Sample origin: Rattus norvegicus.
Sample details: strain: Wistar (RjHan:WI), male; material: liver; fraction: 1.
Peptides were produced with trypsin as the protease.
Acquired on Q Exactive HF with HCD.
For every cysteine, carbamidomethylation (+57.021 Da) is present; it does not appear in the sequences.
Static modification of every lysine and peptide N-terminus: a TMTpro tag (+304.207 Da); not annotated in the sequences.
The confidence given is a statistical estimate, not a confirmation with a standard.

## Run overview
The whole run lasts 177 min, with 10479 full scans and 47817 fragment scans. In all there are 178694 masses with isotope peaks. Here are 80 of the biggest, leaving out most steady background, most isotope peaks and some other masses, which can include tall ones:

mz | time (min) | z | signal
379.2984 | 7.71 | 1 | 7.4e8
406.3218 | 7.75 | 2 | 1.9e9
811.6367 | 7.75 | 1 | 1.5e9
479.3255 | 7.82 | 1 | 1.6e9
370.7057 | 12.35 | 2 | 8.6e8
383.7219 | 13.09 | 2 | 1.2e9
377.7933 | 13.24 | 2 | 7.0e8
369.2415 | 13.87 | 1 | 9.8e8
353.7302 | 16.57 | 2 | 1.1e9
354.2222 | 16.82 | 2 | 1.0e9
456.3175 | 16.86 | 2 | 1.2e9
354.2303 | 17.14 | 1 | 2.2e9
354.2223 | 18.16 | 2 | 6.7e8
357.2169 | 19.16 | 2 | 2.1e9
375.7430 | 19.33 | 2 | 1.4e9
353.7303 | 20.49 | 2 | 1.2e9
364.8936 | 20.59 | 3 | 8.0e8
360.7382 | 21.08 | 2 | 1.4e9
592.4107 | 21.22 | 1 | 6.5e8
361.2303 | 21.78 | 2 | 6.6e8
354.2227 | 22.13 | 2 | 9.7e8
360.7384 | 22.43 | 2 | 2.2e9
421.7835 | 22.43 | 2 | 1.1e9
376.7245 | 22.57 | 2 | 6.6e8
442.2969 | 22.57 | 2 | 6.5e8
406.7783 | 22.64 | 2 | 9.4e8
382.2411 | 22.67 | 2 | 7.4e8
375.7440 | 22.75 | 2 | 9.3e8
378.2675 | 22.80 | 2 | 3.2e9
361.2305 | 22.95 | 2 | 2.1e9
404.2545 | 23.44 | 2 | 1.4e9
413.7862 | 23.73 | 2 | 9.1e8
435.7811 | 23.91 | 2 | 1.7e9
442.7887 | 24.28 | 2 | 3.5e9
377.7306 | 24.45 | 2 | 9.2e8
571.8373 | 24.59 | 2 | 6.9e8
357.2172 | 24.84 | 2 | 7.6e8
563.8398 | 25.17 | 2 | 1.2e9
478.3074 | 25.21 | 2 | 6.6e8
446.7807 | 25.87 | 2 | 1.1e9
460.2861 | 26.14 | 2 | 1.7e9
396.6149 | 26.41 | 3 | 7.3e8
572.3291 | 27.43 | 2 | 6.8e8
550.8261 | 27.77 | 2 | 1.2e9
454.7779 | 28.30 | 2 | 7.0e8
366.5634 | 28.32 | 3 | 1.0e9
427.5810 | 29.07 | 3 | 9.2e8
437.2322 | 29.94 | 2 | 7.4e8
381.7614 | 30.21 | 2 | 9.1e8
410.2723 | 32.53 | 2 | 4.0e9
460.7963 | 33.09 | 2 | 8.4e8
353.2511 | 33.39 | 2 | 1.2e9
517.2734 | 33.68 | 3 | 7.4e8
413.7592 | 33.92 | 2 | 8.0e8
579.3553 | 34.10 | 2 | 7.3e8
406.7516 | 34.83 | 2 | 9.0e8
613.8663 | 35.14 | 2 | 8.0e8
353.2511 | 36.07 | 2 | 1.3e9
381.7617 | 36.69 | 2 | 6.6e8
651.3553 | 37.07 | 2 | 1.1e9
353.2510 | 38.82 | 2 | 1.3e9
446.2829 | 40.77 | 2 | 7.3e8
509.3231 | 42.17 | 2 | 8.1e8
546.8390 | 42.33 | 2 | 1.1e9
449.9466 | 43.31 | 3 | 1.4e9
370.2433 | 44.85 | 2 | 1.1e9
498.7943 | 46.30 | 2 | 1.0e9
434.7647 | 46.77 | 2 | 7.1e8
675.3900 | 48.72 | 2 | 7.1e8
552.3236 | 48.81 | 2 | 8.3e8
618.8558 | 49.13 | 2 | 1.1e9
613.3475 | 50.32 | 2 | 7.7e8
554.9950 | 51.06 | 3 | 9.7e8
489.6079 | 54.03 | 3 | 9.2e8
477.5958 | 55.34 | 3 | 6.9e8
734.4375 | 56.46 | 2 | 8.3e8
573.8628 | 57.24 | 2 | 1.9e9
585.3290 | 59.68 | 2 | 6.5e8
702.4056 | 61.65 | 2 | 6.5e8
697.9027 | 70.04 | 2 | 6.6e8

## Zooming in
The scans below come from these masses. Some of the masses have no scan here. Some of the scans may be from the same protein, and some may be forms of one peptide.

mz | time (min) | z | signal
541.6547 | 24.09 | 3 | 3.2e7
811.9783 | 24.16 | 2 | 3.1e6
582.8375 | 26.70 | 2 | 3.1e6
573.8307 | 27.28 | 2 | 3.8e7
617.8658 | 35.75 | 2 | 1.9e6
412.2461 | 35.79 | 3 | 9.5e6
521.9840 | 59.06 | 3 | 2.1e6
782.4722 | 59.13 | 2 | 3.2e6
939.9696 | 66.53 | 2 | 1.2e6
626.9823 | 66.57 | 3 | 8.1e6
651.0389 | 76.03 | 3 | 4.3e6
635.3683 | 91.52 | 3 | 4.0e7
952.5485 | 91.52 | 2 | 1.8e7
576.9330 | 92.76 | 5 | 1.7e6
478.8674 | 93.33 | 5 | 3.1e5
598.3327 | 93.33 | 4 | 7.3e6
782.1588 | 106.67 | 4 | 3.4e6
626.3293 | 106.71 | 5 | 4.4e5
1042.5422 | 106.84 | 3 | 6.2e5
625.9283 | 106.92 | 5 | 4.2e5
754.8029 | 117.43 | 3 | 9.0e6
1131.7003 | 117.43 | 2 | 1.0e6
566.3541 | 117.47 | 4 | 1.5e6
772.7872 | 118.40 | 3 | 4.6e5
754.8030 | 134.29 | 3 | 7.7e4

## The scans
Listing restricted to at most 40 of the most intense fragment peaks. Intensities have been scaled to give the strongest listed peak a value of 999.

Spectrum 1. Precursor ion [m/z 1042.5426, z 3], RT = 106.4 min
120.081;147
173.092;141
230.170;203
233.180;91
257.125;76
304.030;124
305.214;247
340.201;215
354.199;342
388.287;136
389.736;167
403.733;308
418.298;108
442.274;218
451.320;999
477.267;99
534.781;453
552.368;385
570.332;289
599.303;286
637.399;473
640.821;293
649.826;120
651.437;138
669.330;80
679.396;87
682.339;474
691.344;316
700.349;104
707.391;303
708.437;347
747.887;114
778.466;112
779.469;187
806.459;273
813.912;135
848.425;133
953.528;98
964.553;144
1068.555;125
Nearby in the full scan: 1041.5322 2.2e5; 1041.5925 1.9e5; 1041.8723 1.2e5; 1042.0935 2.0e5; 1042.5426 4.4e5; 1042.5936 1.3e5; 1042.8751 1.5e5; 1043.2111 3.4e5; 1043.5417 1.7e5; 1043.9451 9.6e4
Identified fragments:
451.320 y(1)
637.399 y(2)
708.437 y(3)
779.469 y(4)
964.553 y(6)
442.274 b(1)
570.332 b(2)
707.391 b(3)
354.199 b(3) 2+
806.459 b(4)
403.733 b(4) 2+
953.528 b(5)
477.267 b(5) 2+
1068.555 b(6)
534.781 b(6) 2+
599.303 b(7) 2+
649.826 b(8) 2+
700.349 b(9) 2+
813.912 b(11) 2+
640.821 b(8)-H2O 2+
691.344 b(9)-H2O 2+
747.887 b(10)-H2O 2+
848.425 b(12)-H2O 2+
679.396 a(3)
778.466 a(4)
257.125 int GQA
120.081 immonium F
305.214 whole tag
Shortlist:
* HQHVFDETTLNSFMGLGQAAWK [99%]
Protein: Fumarylacetoacetase (Fah, P25093)

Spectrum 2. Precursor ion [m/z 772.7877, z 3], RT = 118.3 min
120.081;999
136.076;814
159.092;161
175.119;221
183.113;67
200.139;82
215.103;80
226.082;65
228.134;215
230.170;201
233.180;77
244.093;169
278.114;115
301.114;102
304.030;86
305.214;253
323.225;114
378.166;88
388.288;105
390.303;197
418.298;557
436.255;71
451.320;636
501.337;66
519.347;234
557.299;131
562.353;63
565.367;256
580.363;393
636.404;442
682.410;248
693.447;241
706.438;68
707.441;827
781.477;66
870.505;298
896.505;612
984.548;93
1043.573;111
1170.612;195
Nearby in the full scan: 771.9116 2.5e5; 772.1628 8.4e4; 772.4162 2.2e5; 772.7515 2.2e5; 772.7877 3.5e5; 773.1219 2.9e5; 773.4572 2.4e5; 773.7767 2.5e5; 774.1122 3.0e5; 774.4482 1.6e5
Identified fragments:
451.320 y(1)
580.363 y(2)
693.447 y(3)
418.298 b(1)
565.367 b(2)
636.404 b(3)
707.441 b(4)
870.505 b(5)
984.548 b(6)
1170.612 b(8)
562.353 y(2)-H2O
390.303 a(1)
200.139 int IN-CO
226.082 int NE-H2O
228.134 int IN
244.093 int NE
278.114 int YN
301.114 int NEG
120.081 immonium F
136.076 immonium Y
305.214 whole tag
Shortlist:
* LFAAYNEGIINLLEK [99%]
Protein: Phosphatidylinositol-binding clathrin assembly protein (Picalm, O55012)

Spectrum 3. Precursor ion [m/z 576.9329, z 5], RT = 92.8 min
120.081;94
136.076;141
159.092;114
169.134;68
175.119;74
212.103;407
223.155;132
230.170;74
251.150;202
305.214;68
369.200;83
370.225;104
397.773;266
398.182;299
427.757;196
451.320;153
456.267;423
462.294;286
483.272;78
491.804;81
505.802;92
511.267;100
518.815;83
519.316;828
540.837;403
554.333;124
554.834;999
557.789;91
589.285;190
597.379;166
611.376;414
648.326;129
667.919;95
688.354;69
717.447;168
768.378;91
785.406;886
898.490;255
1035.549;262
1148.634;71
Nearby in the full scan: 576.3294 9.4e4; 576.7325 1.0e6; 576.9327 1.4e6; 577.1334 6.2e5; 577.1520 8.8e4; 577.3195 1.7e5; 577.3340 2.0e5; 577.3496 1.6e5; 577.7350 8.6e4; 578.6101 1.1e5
Identified fragments:
175.119 y(1)
369.200 y(3)
589.285 y(5)
688.354 y(6)
785.406 y(7)
898.490 y(8)
1035.549 y(9)
1148.634 y(10)
397.773 b(2) 2+
462.294 b(3) 2+
519.316 b(4) 2+
554.834 b(5) 2+
611.376 b(6) 2+
667.919 b(7) 2+
768.378 y(7)-NH3
212.103 int PN
223.155 int LH-CO
251.150 int LH
398.182 int PNW
511.267 int LPNW
648.326 int PNWLH
136.076 immonium Y
159.092 immonium W
305.214 whole tag
Shortlist:
* GKENALLPNWLHLPVGYHGR via the M+1 peak [99%]
Protein: Fumarylacetoacetase (Fah, P25093)

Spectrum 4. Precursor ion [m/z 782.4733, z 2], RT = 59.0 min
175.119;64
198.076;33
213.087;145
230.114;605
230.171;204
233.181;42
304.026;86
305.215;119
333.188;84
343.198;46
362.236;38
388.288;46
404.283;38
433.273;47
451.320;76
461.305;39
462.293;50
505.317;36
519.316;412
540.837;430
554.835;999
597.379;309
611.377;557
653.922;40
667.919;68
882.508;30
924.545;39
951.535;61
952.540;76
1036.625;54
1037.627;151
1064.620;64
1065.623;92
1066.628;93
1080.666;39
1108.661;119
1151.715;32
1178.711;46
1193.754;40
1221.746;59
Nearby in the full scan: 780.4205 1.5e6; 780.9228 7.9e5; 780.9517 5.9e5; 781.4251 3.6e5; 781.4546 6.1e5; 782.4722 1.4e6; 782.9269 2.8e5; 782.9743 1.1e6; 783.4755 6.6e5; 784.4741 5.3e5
Identified fragments:
230.114 y(2)
343.198 y(3)
362.236 b(1)
1037.627 b(4)
519.316 b(4) 2+
1108.661 b(5)
554.835 b(5) 2+
1221.746 b(6)
611.377 b(6) 2+
667.919 b(7) 2+
213.087 y(2)-NH3
1080.666 a(5)
1193.754 a(6)
305.215 whole tag
Shortlist:
* GKENALLPN [98%]
Protein: Fumarylacetoacetase (Fah, P25093)

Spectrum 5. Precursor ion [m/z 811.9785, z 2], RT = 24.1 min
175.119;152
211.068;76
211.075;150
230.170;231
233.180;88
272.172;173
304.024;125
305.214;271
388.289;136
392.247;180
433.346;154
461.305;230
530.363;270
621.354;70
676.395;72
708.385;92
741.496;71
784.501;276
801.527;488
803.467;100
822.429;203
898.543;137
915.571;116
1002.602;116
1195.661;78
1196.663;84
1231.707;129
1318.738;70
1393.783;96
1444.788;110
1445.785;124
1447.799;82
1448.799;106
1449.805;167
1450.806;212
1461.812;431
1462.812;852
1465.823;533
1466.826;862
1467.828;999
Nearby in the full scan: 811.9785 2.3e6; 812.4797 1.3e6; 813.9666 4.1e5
Identified fragments:
175.119 y(1)
272.172 y(2)
801.527 y(4)
915.571 y(5)
1002.602 y(6)
1231.707 y(8)
392.247 b(1)
621.354 b(3)
708.385 b(4)
822.429 b(5)
676.395 b(7) 2+
784.501 y(4)-NH3
898.543 y(5)-NH3
803.467 p-NH3 2+
305.214 whole tag
Shortlist:
* STQSNPKPR [99%]
Protein: Fumarylacetoacetase (Fah, P25093)

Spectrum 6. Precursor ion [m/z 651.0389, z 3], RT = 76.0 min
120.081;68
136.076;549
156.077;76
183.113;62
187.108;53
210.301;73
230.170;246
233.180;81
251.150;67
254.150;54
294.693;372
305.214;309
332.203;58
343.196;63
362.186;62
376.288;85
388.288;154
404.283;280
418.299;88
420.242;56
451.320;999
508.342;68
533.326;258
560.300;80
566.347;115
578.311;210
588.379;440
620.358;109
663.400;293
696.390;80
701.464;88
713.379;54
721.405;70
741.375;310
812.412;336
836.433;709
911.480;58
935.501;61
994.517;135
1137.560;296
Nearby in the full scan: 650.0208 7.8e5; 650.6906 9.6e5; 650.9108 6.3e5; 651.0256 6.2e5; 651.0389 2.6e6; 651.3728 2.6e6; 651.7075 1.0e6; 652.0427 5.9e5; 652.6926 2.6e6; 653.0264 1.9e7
Identified fragments:
451.320 y(1)
588.379 y(2)
294.693 y(2) 2+
701.464 y(3)
404.283 b(1)
533.326 b(2)
620.358 b(3)
721.405 b(4)
836.433 b(5)
935.501 b(6)
1137.560 b(8)
376.288 a(1)
187.108 int VS
251.150 int LH
305.214 whole tag
Shortlist:
* VESTDVSDLLHK [99%]
Protein: Proteasome subunit beta type-8 (Psmb8, P28064)

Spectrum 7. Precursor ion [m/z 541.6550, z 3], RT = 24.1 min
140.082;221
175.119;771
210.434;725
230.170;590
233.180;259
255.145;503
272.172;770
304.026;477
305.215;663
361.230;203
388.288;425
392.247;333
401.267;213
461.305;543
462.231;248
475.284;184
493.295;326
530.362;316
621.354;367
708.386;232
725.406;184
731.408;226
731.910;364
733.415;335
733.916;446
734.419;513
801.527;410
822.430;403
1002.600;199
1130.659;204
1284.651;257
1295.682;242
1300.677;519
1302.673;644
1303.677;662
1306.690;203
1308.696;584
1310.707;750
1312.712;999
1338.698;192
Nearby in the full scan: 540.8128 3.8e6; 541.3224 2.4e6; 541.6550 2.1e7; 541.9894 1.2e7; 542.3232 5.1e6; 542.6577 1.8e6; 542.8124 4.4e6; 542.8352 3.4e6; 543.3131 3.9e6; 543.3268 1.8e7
The same neutral mass as scan 5, at another charge and at about the same time. The peaks in common include scan 5's b(1), b(3), b(4), b(5), y(1), y(2), y(4) and y(6).
Identified fragments:
175.119 y(1)
272.172 y(2)
801.527 y(4)
401.267 y(4) 2+
1002.600 y(6)
1130.659 y(7)
392.247 b(1)
493.295 b(2)
621.354 b(3)
708.386 b(4)
822.430 b(5)
255.145 y(2)-NH3
475.284 b(2)-H2O
305.215 whole tag
Shortlist:
* STQSNPKPR [99%]
Protein: Fumarylacetoacetase (Fah, P25093)

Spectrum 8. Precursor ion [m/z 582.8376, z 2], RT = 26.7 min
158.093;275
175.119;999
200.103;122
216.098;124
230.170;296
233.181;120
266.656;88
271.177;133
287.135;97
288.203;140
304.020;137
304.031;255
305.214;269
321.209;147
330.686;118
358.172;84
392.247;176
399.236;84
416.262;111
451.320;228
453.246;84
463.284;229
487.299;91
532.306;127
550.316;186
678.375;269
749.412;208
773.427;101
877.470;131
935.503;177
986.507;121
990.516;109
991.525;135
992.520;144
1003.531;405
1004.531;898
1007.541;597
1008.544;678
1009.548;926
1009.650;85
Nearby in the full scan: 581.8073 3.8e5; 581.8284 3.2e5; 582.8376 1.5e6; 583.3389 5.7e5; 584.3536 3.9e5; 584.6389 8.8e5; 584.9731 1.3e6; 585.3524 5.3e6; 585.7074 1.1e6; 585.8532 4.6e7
Identified fragments:
175.119 y(1)
288.203 y(2)
416.262 y(3)
487.299 y(4)
773.427 y(7)
392.247 b(1)
463.284 b(2)
550.316 b(3)
678.375 b(4)
749.412 b(5)
877.470 b(6)
158.093 y(1)-NH3
271.177 y(2)-NH3
399.236 y(3)-NH3
532.306 b(3)-H2O
287.135 int ASQ
358.172 int ASQA
305.214 whole tag
Shortlist:
* SASQAQLR [99%]
Protein: Fumarylacetoacetase (Fah, P25093)

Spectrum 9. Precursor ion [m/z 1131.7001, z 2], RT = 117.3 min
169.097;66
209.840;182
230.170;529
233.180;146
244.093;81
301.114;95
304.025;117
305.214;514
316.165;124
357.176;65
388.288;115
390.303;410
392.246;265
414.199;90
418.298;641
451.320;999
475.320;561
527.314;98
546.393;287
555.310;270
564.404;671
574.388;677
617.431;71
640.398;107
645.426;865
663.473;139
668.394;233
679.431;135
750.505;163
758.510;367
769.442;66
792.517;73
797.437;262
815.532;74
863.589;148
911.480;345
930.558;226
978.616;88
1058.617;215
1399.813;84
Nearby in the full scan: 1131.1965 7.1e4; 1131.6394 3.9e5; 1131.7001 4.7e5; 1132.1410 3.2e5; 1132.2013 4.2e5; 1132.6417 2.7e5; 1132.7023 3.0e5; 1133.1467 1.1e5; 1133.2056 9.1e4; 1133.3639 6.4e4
Identified fragments:
451.320 y(1)
564.404 y(2)
663.473 y(3)
750.505 y(4)
863.589 y(5)
978.616 y(6)
418.298 b(1)
475.320 b(2)
574.388 b(3)
645.426 b(4)
758.510 b(5)
815.532 b(6)
930.558 b(7)
1058.617 b(8)
1399.813 b(11)
390.303 a(1)
546.393 a(3)
617.431 a(4)
244.093 int DQ
301.114 int GDQ
357.176 int DQI
414.199 int IGDQ
305.214 whole tag
Shortlist:
* IGVAIGDQILDLSVIK [99%]
Protein: Fumarylacetoacetase (Fah, P25093)

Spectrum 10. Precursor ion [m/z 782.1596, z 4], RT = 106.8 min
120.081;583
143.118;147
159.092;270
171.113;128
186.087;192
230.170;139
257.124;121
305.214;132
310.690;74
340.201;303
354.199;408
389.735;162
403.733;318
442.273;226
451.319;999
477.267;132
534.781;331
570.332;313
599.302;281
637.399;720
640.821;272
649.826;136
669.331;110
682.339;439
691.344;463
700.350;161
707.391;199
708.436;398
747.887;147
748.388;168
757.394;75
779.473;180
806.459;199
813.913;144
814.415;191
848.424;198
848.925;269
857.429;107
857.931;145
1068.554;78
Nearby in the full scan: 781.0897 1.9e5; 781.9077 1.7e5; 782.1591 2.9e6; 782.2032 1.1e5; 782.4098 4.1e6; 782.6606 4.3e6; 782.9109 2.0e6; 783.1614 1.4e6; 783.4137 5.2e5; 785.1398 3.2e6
The same neutral mass as scan 1, in a different charge state and at about the same time. Shared peaks include that scan's b(7) 2+, b(8) 2+, b(9) 2+, b(11) 2+, y(1), y(2), y(3) and y(4).
Identified fragments:
451.319 y(1)
637.399 y(2)
708.436 y(3)
779.473 y(4)
442.273 b(1)
570.332 b(2)
707.391 b(3)
354.199 b(3) 2+
806.459 b(4)
403.733 b(4) 2+
477.267 b(5) 2+
1068.554 b(6)
534.781 b(6) 2+
599.302 b(7) 2+
649.826 b(8) 2+
700.350 b(9) 2+
813.913 b(11) 2+
857.429 b(12) 2+
310.690 y(2)-NH3 2+
640.821 b(8)-H2O 2+
691.344 b(9)-H2O 2+
747.887 b(10)-H2O 2+
848.424 b(12)-H2O 2+
143.118 int GL-CO
171.113 int GL
186.087 int GQ
257.124 int GQA
120.081 immonium F
159.092 immonium W
305.214 whole tag
748.388 b(10)-H2O 2+ isotope
814.415 b(11) 2+ isotope
848.925 b(12)-H2O 2+ isotope
857.931 b(12) 2+ isotope
Shortlist:
* HQHVFDETTLNSFMGLGQAAWK [99%]
Protein: Fumarylacetoacetase (Fah, P25093)

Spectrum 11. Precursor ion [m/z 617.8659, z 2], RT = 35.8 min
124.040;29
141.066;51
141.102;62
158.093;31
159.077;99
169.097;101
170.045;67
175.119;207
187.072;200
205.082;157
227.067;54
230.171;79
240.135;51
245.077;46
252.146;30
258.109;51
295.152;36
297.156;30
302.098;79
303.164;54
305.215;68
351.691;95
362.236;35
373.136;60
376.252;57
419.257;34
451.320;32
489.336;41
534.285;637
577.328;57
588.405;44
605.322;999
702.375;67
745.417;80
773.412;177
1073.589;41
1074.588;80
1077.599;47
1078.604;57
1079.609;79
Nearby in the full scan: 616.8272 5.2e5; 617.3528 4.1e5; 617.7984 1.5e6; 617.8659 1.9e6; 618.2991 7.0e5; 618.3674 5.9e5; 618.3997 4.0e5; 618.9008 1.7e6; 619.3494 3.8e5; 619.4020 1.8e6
Identified fragments:
175.119 y(1)
376.252 b(1)
489.336 b(2)
588.405 b(3)
158.093 y(1)-NH3
295.152 y(2)-NH3
305.215 whole tag
Shortlist:
* AIVYATHR [90%]
Protein: Proteasome subunit beta type-8 (Psmb8, P28064)

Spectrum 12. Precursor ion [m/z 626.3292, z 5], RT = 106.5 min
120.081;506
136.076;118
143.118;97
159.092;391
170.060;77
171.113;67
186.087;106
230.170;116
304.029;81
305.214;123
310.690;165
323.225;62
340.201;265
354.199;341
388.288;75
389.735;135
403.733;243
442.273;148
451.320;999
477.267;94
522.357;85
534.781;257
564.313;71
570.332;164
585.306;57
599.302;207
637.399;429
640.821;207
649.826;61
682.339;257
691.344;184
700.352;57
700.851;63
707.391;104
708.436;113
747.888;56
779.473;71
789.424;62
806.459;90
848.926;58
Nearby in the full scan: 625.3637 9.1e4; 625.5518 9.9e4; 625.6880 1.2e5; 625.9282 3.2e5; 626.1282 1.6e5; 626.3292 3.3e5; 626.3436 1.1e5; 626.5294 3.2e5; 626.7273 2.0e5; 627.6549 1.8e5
Identified fragments:
451.320 y(1)
637.399 y(2)
708.436 y(3)
779.473 y(4)
442.273 b(1)
570.332 b(2)
707.391 b(3)
354.199 b(3) 2+
806.459 b(4)
403.733 b(4) 2+
477.267 b(5) 2+
534.781 b(6) 2+
599.302 b(7) 2+
649.826 b(8) 2+
700.352 b(9) 2+
310.690 y(2)-NH3 2+
640.821 b(8)-H2O 2+
691.344 b(9)-H2O 2+
747.888 b(10)-H2O 2+
143.118 int GL-CO
171.113 int GL
186.087 int GQ
120.081 immonium F
159.092 immonium W
305.214 whole tag
700.851 b(9) 2+ isotope
Shortlist:
* HQHVFDETTLNSFMGLGQAAWK via the M+2 peak [95%]
Protein: Fumarylacetoacetase (Fah, P25093)

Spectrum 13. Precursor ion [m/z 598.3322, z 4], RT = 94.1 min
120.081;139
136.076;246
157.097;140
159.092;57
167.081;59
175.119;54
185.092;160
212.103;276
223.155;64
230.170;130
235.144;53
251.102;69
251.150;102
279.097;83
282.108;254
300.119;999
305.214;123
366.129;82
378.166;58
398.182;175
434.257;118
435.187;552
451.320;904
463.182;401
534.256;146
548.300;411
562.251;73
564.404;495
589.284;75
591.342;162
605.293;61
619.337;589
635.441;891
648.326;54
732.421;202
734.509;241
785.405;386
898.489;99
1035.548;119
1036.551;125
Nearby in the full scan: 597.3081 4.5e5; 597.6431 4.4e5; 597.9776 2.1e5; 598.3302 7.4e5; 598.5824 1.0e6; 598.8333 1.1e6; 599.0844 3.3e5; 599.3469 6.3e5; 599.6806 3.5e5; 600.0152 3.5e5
Identified fragments:
175.119 y(1)
589.284 y(5)
785.405 y(7)
898.489 y(8)
1035.548 y(9)
434.257 b(1)
548.300 b(2)
619.337 b(3)
732.421 b(4)
591.342 a(3)
398.182 int PNW
648.326 int PNWLH
136.076 immonium Y
159.092 immonium W
305.214 whole tag
1036.551 y(9) isotope
Shortlist:
* ENALLPNWLHLPVGYHGR [99%]
Protein: Fumarylacetoacetase (Fah, P25093)

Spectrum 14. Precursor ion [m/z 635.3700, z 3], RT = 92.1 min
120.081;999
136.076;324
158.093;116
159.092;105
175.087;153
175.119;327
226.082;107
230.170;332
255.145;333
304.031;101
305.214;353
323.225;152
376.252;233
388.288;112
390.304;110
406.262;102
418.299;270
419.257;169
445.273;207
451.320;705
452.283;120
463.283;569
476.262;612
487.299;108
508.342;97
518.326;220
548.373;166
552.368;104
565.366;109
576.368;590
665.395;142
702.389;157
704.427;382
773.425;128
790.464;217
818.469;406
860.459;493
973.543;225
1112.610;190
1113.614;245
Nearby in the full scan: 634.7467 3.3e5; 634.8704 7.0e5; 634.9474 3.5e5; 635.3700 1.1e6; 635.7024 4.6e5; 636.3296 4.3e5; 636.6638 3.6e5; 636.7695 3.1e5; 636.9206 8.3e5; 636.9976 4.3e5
Against scan 8, this peptide measures about 739.43 Da heavier. Recurring here: that scan's y(1), y(4) and y(7).
Identified fragments:
175.119 y(1)
487.299 y(4)
702.389 y(6)
773.425 y(7)
860.459 y(8)
973.543 y(9)
376.252 b(1)
463.283 b(2)
576.368 b(3)
704.427 b(4)
818.469 b(5)
158.093 y(1)-NH3
445.273 b(2)-H2O
548.373 a(3)
305.214 whole tag
Shortlist:
* ASLQNLLSASQAQLR [99%]
Protein: Fumarylacetoacetase (Fah, P25093)

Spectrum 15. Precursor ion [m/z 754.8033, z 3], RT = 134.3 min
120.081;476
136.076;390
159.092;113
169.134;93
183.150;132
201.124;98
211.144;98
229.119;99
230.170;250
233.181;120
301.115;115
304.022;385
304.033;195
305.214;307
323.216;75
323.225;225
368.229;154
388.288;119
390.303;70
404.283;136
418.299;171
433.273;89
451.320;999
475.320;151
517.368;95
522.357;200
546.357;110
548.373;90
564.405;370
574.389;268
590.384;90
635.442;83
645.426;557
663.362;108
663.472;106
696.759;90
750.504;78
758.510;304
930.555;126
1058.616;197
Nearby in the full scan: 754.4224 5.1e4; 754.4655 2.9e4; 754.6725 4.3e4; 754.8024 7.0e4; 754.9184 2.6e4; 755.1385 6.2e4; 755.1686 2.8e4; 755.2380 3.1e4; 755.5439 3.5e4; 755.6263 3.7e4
Same neutral mass as scan 9, in a different charge state, but 17 min later. The peaks in common include scan 9's b(4), b(5), b(7), b(8), y(1), y(2), y(3) and y(4).
Identified fragments:
451.320 y(1)
564.405 y(2)
663.472 y(3)
750.504 y(4)
546.357 y(7) 2+
418.299 b(1)
475.320 b(2)
574.389 b(3)
645.426 b(4)
758.510 b(5)
930.555 b(7)
1058.616 b(8)
390.303 a(1)
201.124 int LS
229.119 int LD
301.115 int GDQ
305.214 whole tag
Shortlist:
* IGVAIGDQILDLSVIK [99%]
Protein: Fumarylacetoacetase (Fah, P25093)

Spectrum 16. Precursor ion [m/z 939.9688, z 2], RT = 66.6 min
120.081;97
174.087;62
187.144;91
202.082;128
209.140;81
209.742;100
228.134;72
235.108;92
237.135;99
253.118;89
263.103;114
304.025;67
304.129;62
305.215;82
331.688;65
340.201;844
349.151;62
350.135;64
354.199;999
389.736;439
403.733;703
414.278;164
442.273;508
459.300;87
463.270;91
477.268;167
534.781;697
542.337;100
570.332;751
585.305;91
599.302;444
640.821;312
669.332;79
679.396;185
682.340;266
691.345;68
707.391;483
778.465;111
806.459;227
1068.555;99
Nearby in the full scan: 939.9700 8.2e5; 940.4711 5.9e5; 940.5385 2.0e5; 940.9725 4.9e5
Against scan 1, the neutral mass is about 1246.68 Da lighter. Recurring here: that scan's b(1), b(2), b(3), b(4), b(6), b(6) 2+ and b(7) 2+.
Identified fragments:
253.118 y(2)
682.340 y(6)
442.273 b(1)
570.332 b(2)
707.391 b(3)
806.459 b(4)
1068.555 b(6)
534.781 b(6) 2+
599.302 b(7) 2+
235.108 y(2)-H2O
349.151 y(3)-H2O
350.135 y(3)-NH3
640.821 b(8)-H2O 2+
691.345 b(9)-H2O 2+
414.278 a(1)
542.337 a(2)
679.396 a(3)
778.465 a(4)
174.087 int NS-CO
202.082 int NS
209.140 int HV-CO
228.134 int LN
237.135 int HV
263.103 int FD
120.081 immonium F
305.215 whole tag
Shortlist:
* HQHVFDETTLNSF [99%]
Protein: Fumarylacetoacetase (Fah, P25093)

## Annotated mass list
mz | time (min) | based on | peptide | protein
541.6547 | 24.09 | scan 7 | STQSNPKPR | Fah
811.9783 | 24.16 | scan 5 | STQSNPKPR | Fah
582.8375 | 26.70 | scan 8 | SASQAQLR | Fah
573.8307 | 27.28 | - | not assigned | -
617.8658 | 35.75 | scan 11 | AIVYATHR | Psmb8
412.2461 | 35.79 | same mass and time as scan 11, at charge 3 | AIVYATHR | Psmb8
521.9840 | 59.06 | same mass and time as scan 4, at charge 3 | GKENALLPN | Fah
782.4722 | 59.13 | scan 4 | GKENALLPN | Fah
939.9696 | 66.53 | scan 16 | HQHVFDETTLNSF | Fah
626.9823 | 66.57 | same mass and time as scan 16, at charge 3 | HQHVFDETTLNSF | Fah
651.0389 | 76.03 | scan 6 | VESTDVSDLLHK | Psmb8
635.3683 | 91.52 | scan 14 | ASLQNLLSASQAQLR | Fah
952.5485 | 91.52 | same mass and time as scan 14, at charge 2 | ASLQNLLSASQAQLR | Fah
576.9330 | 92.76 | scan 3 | GKENALLPNWLHLPVGYHGR via the M+1 peak | Fah
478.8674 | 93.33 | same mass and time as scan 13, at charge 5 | ENALLPNWLHLPVGYHGR | Fah
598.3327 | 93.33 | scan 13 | ENALLPNWLHLPVGYHGR | Fah
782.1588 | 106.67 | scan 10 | HQHVFDETTLNSFMGLGQAAWK | Fah
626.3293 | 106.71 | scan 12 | HQHVFDETTLNSFMGLGQAAWK via the M+2 peak | Fah
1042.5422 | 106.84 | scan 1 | HQHVFDETTLNSFMGLGQAAWK | Fah
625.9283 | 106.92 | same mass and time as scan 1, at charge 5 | HQHVFDETTLNSFMGLGQAAWK | Fah
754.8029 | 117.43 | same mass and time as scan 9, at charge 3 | IGVAIGDQILDLSVIK | Fah
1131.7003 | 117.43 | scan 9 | IGVAIGDQILDLSVIK | Fah
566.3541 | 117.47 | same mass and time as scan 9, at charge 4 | IGVAIGDQILDLSVIK | Fah
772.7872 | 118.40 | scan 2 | LFAAYNEGIINLLEK | Picalm
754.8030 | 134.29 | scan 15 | IGVAIGDQILDLSVIK | Fah

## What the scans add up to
- Scans 1, 3, 4, 5, 7, 8, 9, 10, 12, 13, 14, 15 and 16: 9 peptides of Fumarylacetoacetase (Fah, P25093). These scans cover residues 23-47, 58-79, 83-97 and 143-162 of its 419 residues.
- Scans 6 and 11: 2 peptides of Proteasome subunit beta type-8 (Psmb8, P28064). These scans cover residues 231-238 and 259-270 of its 276 residues.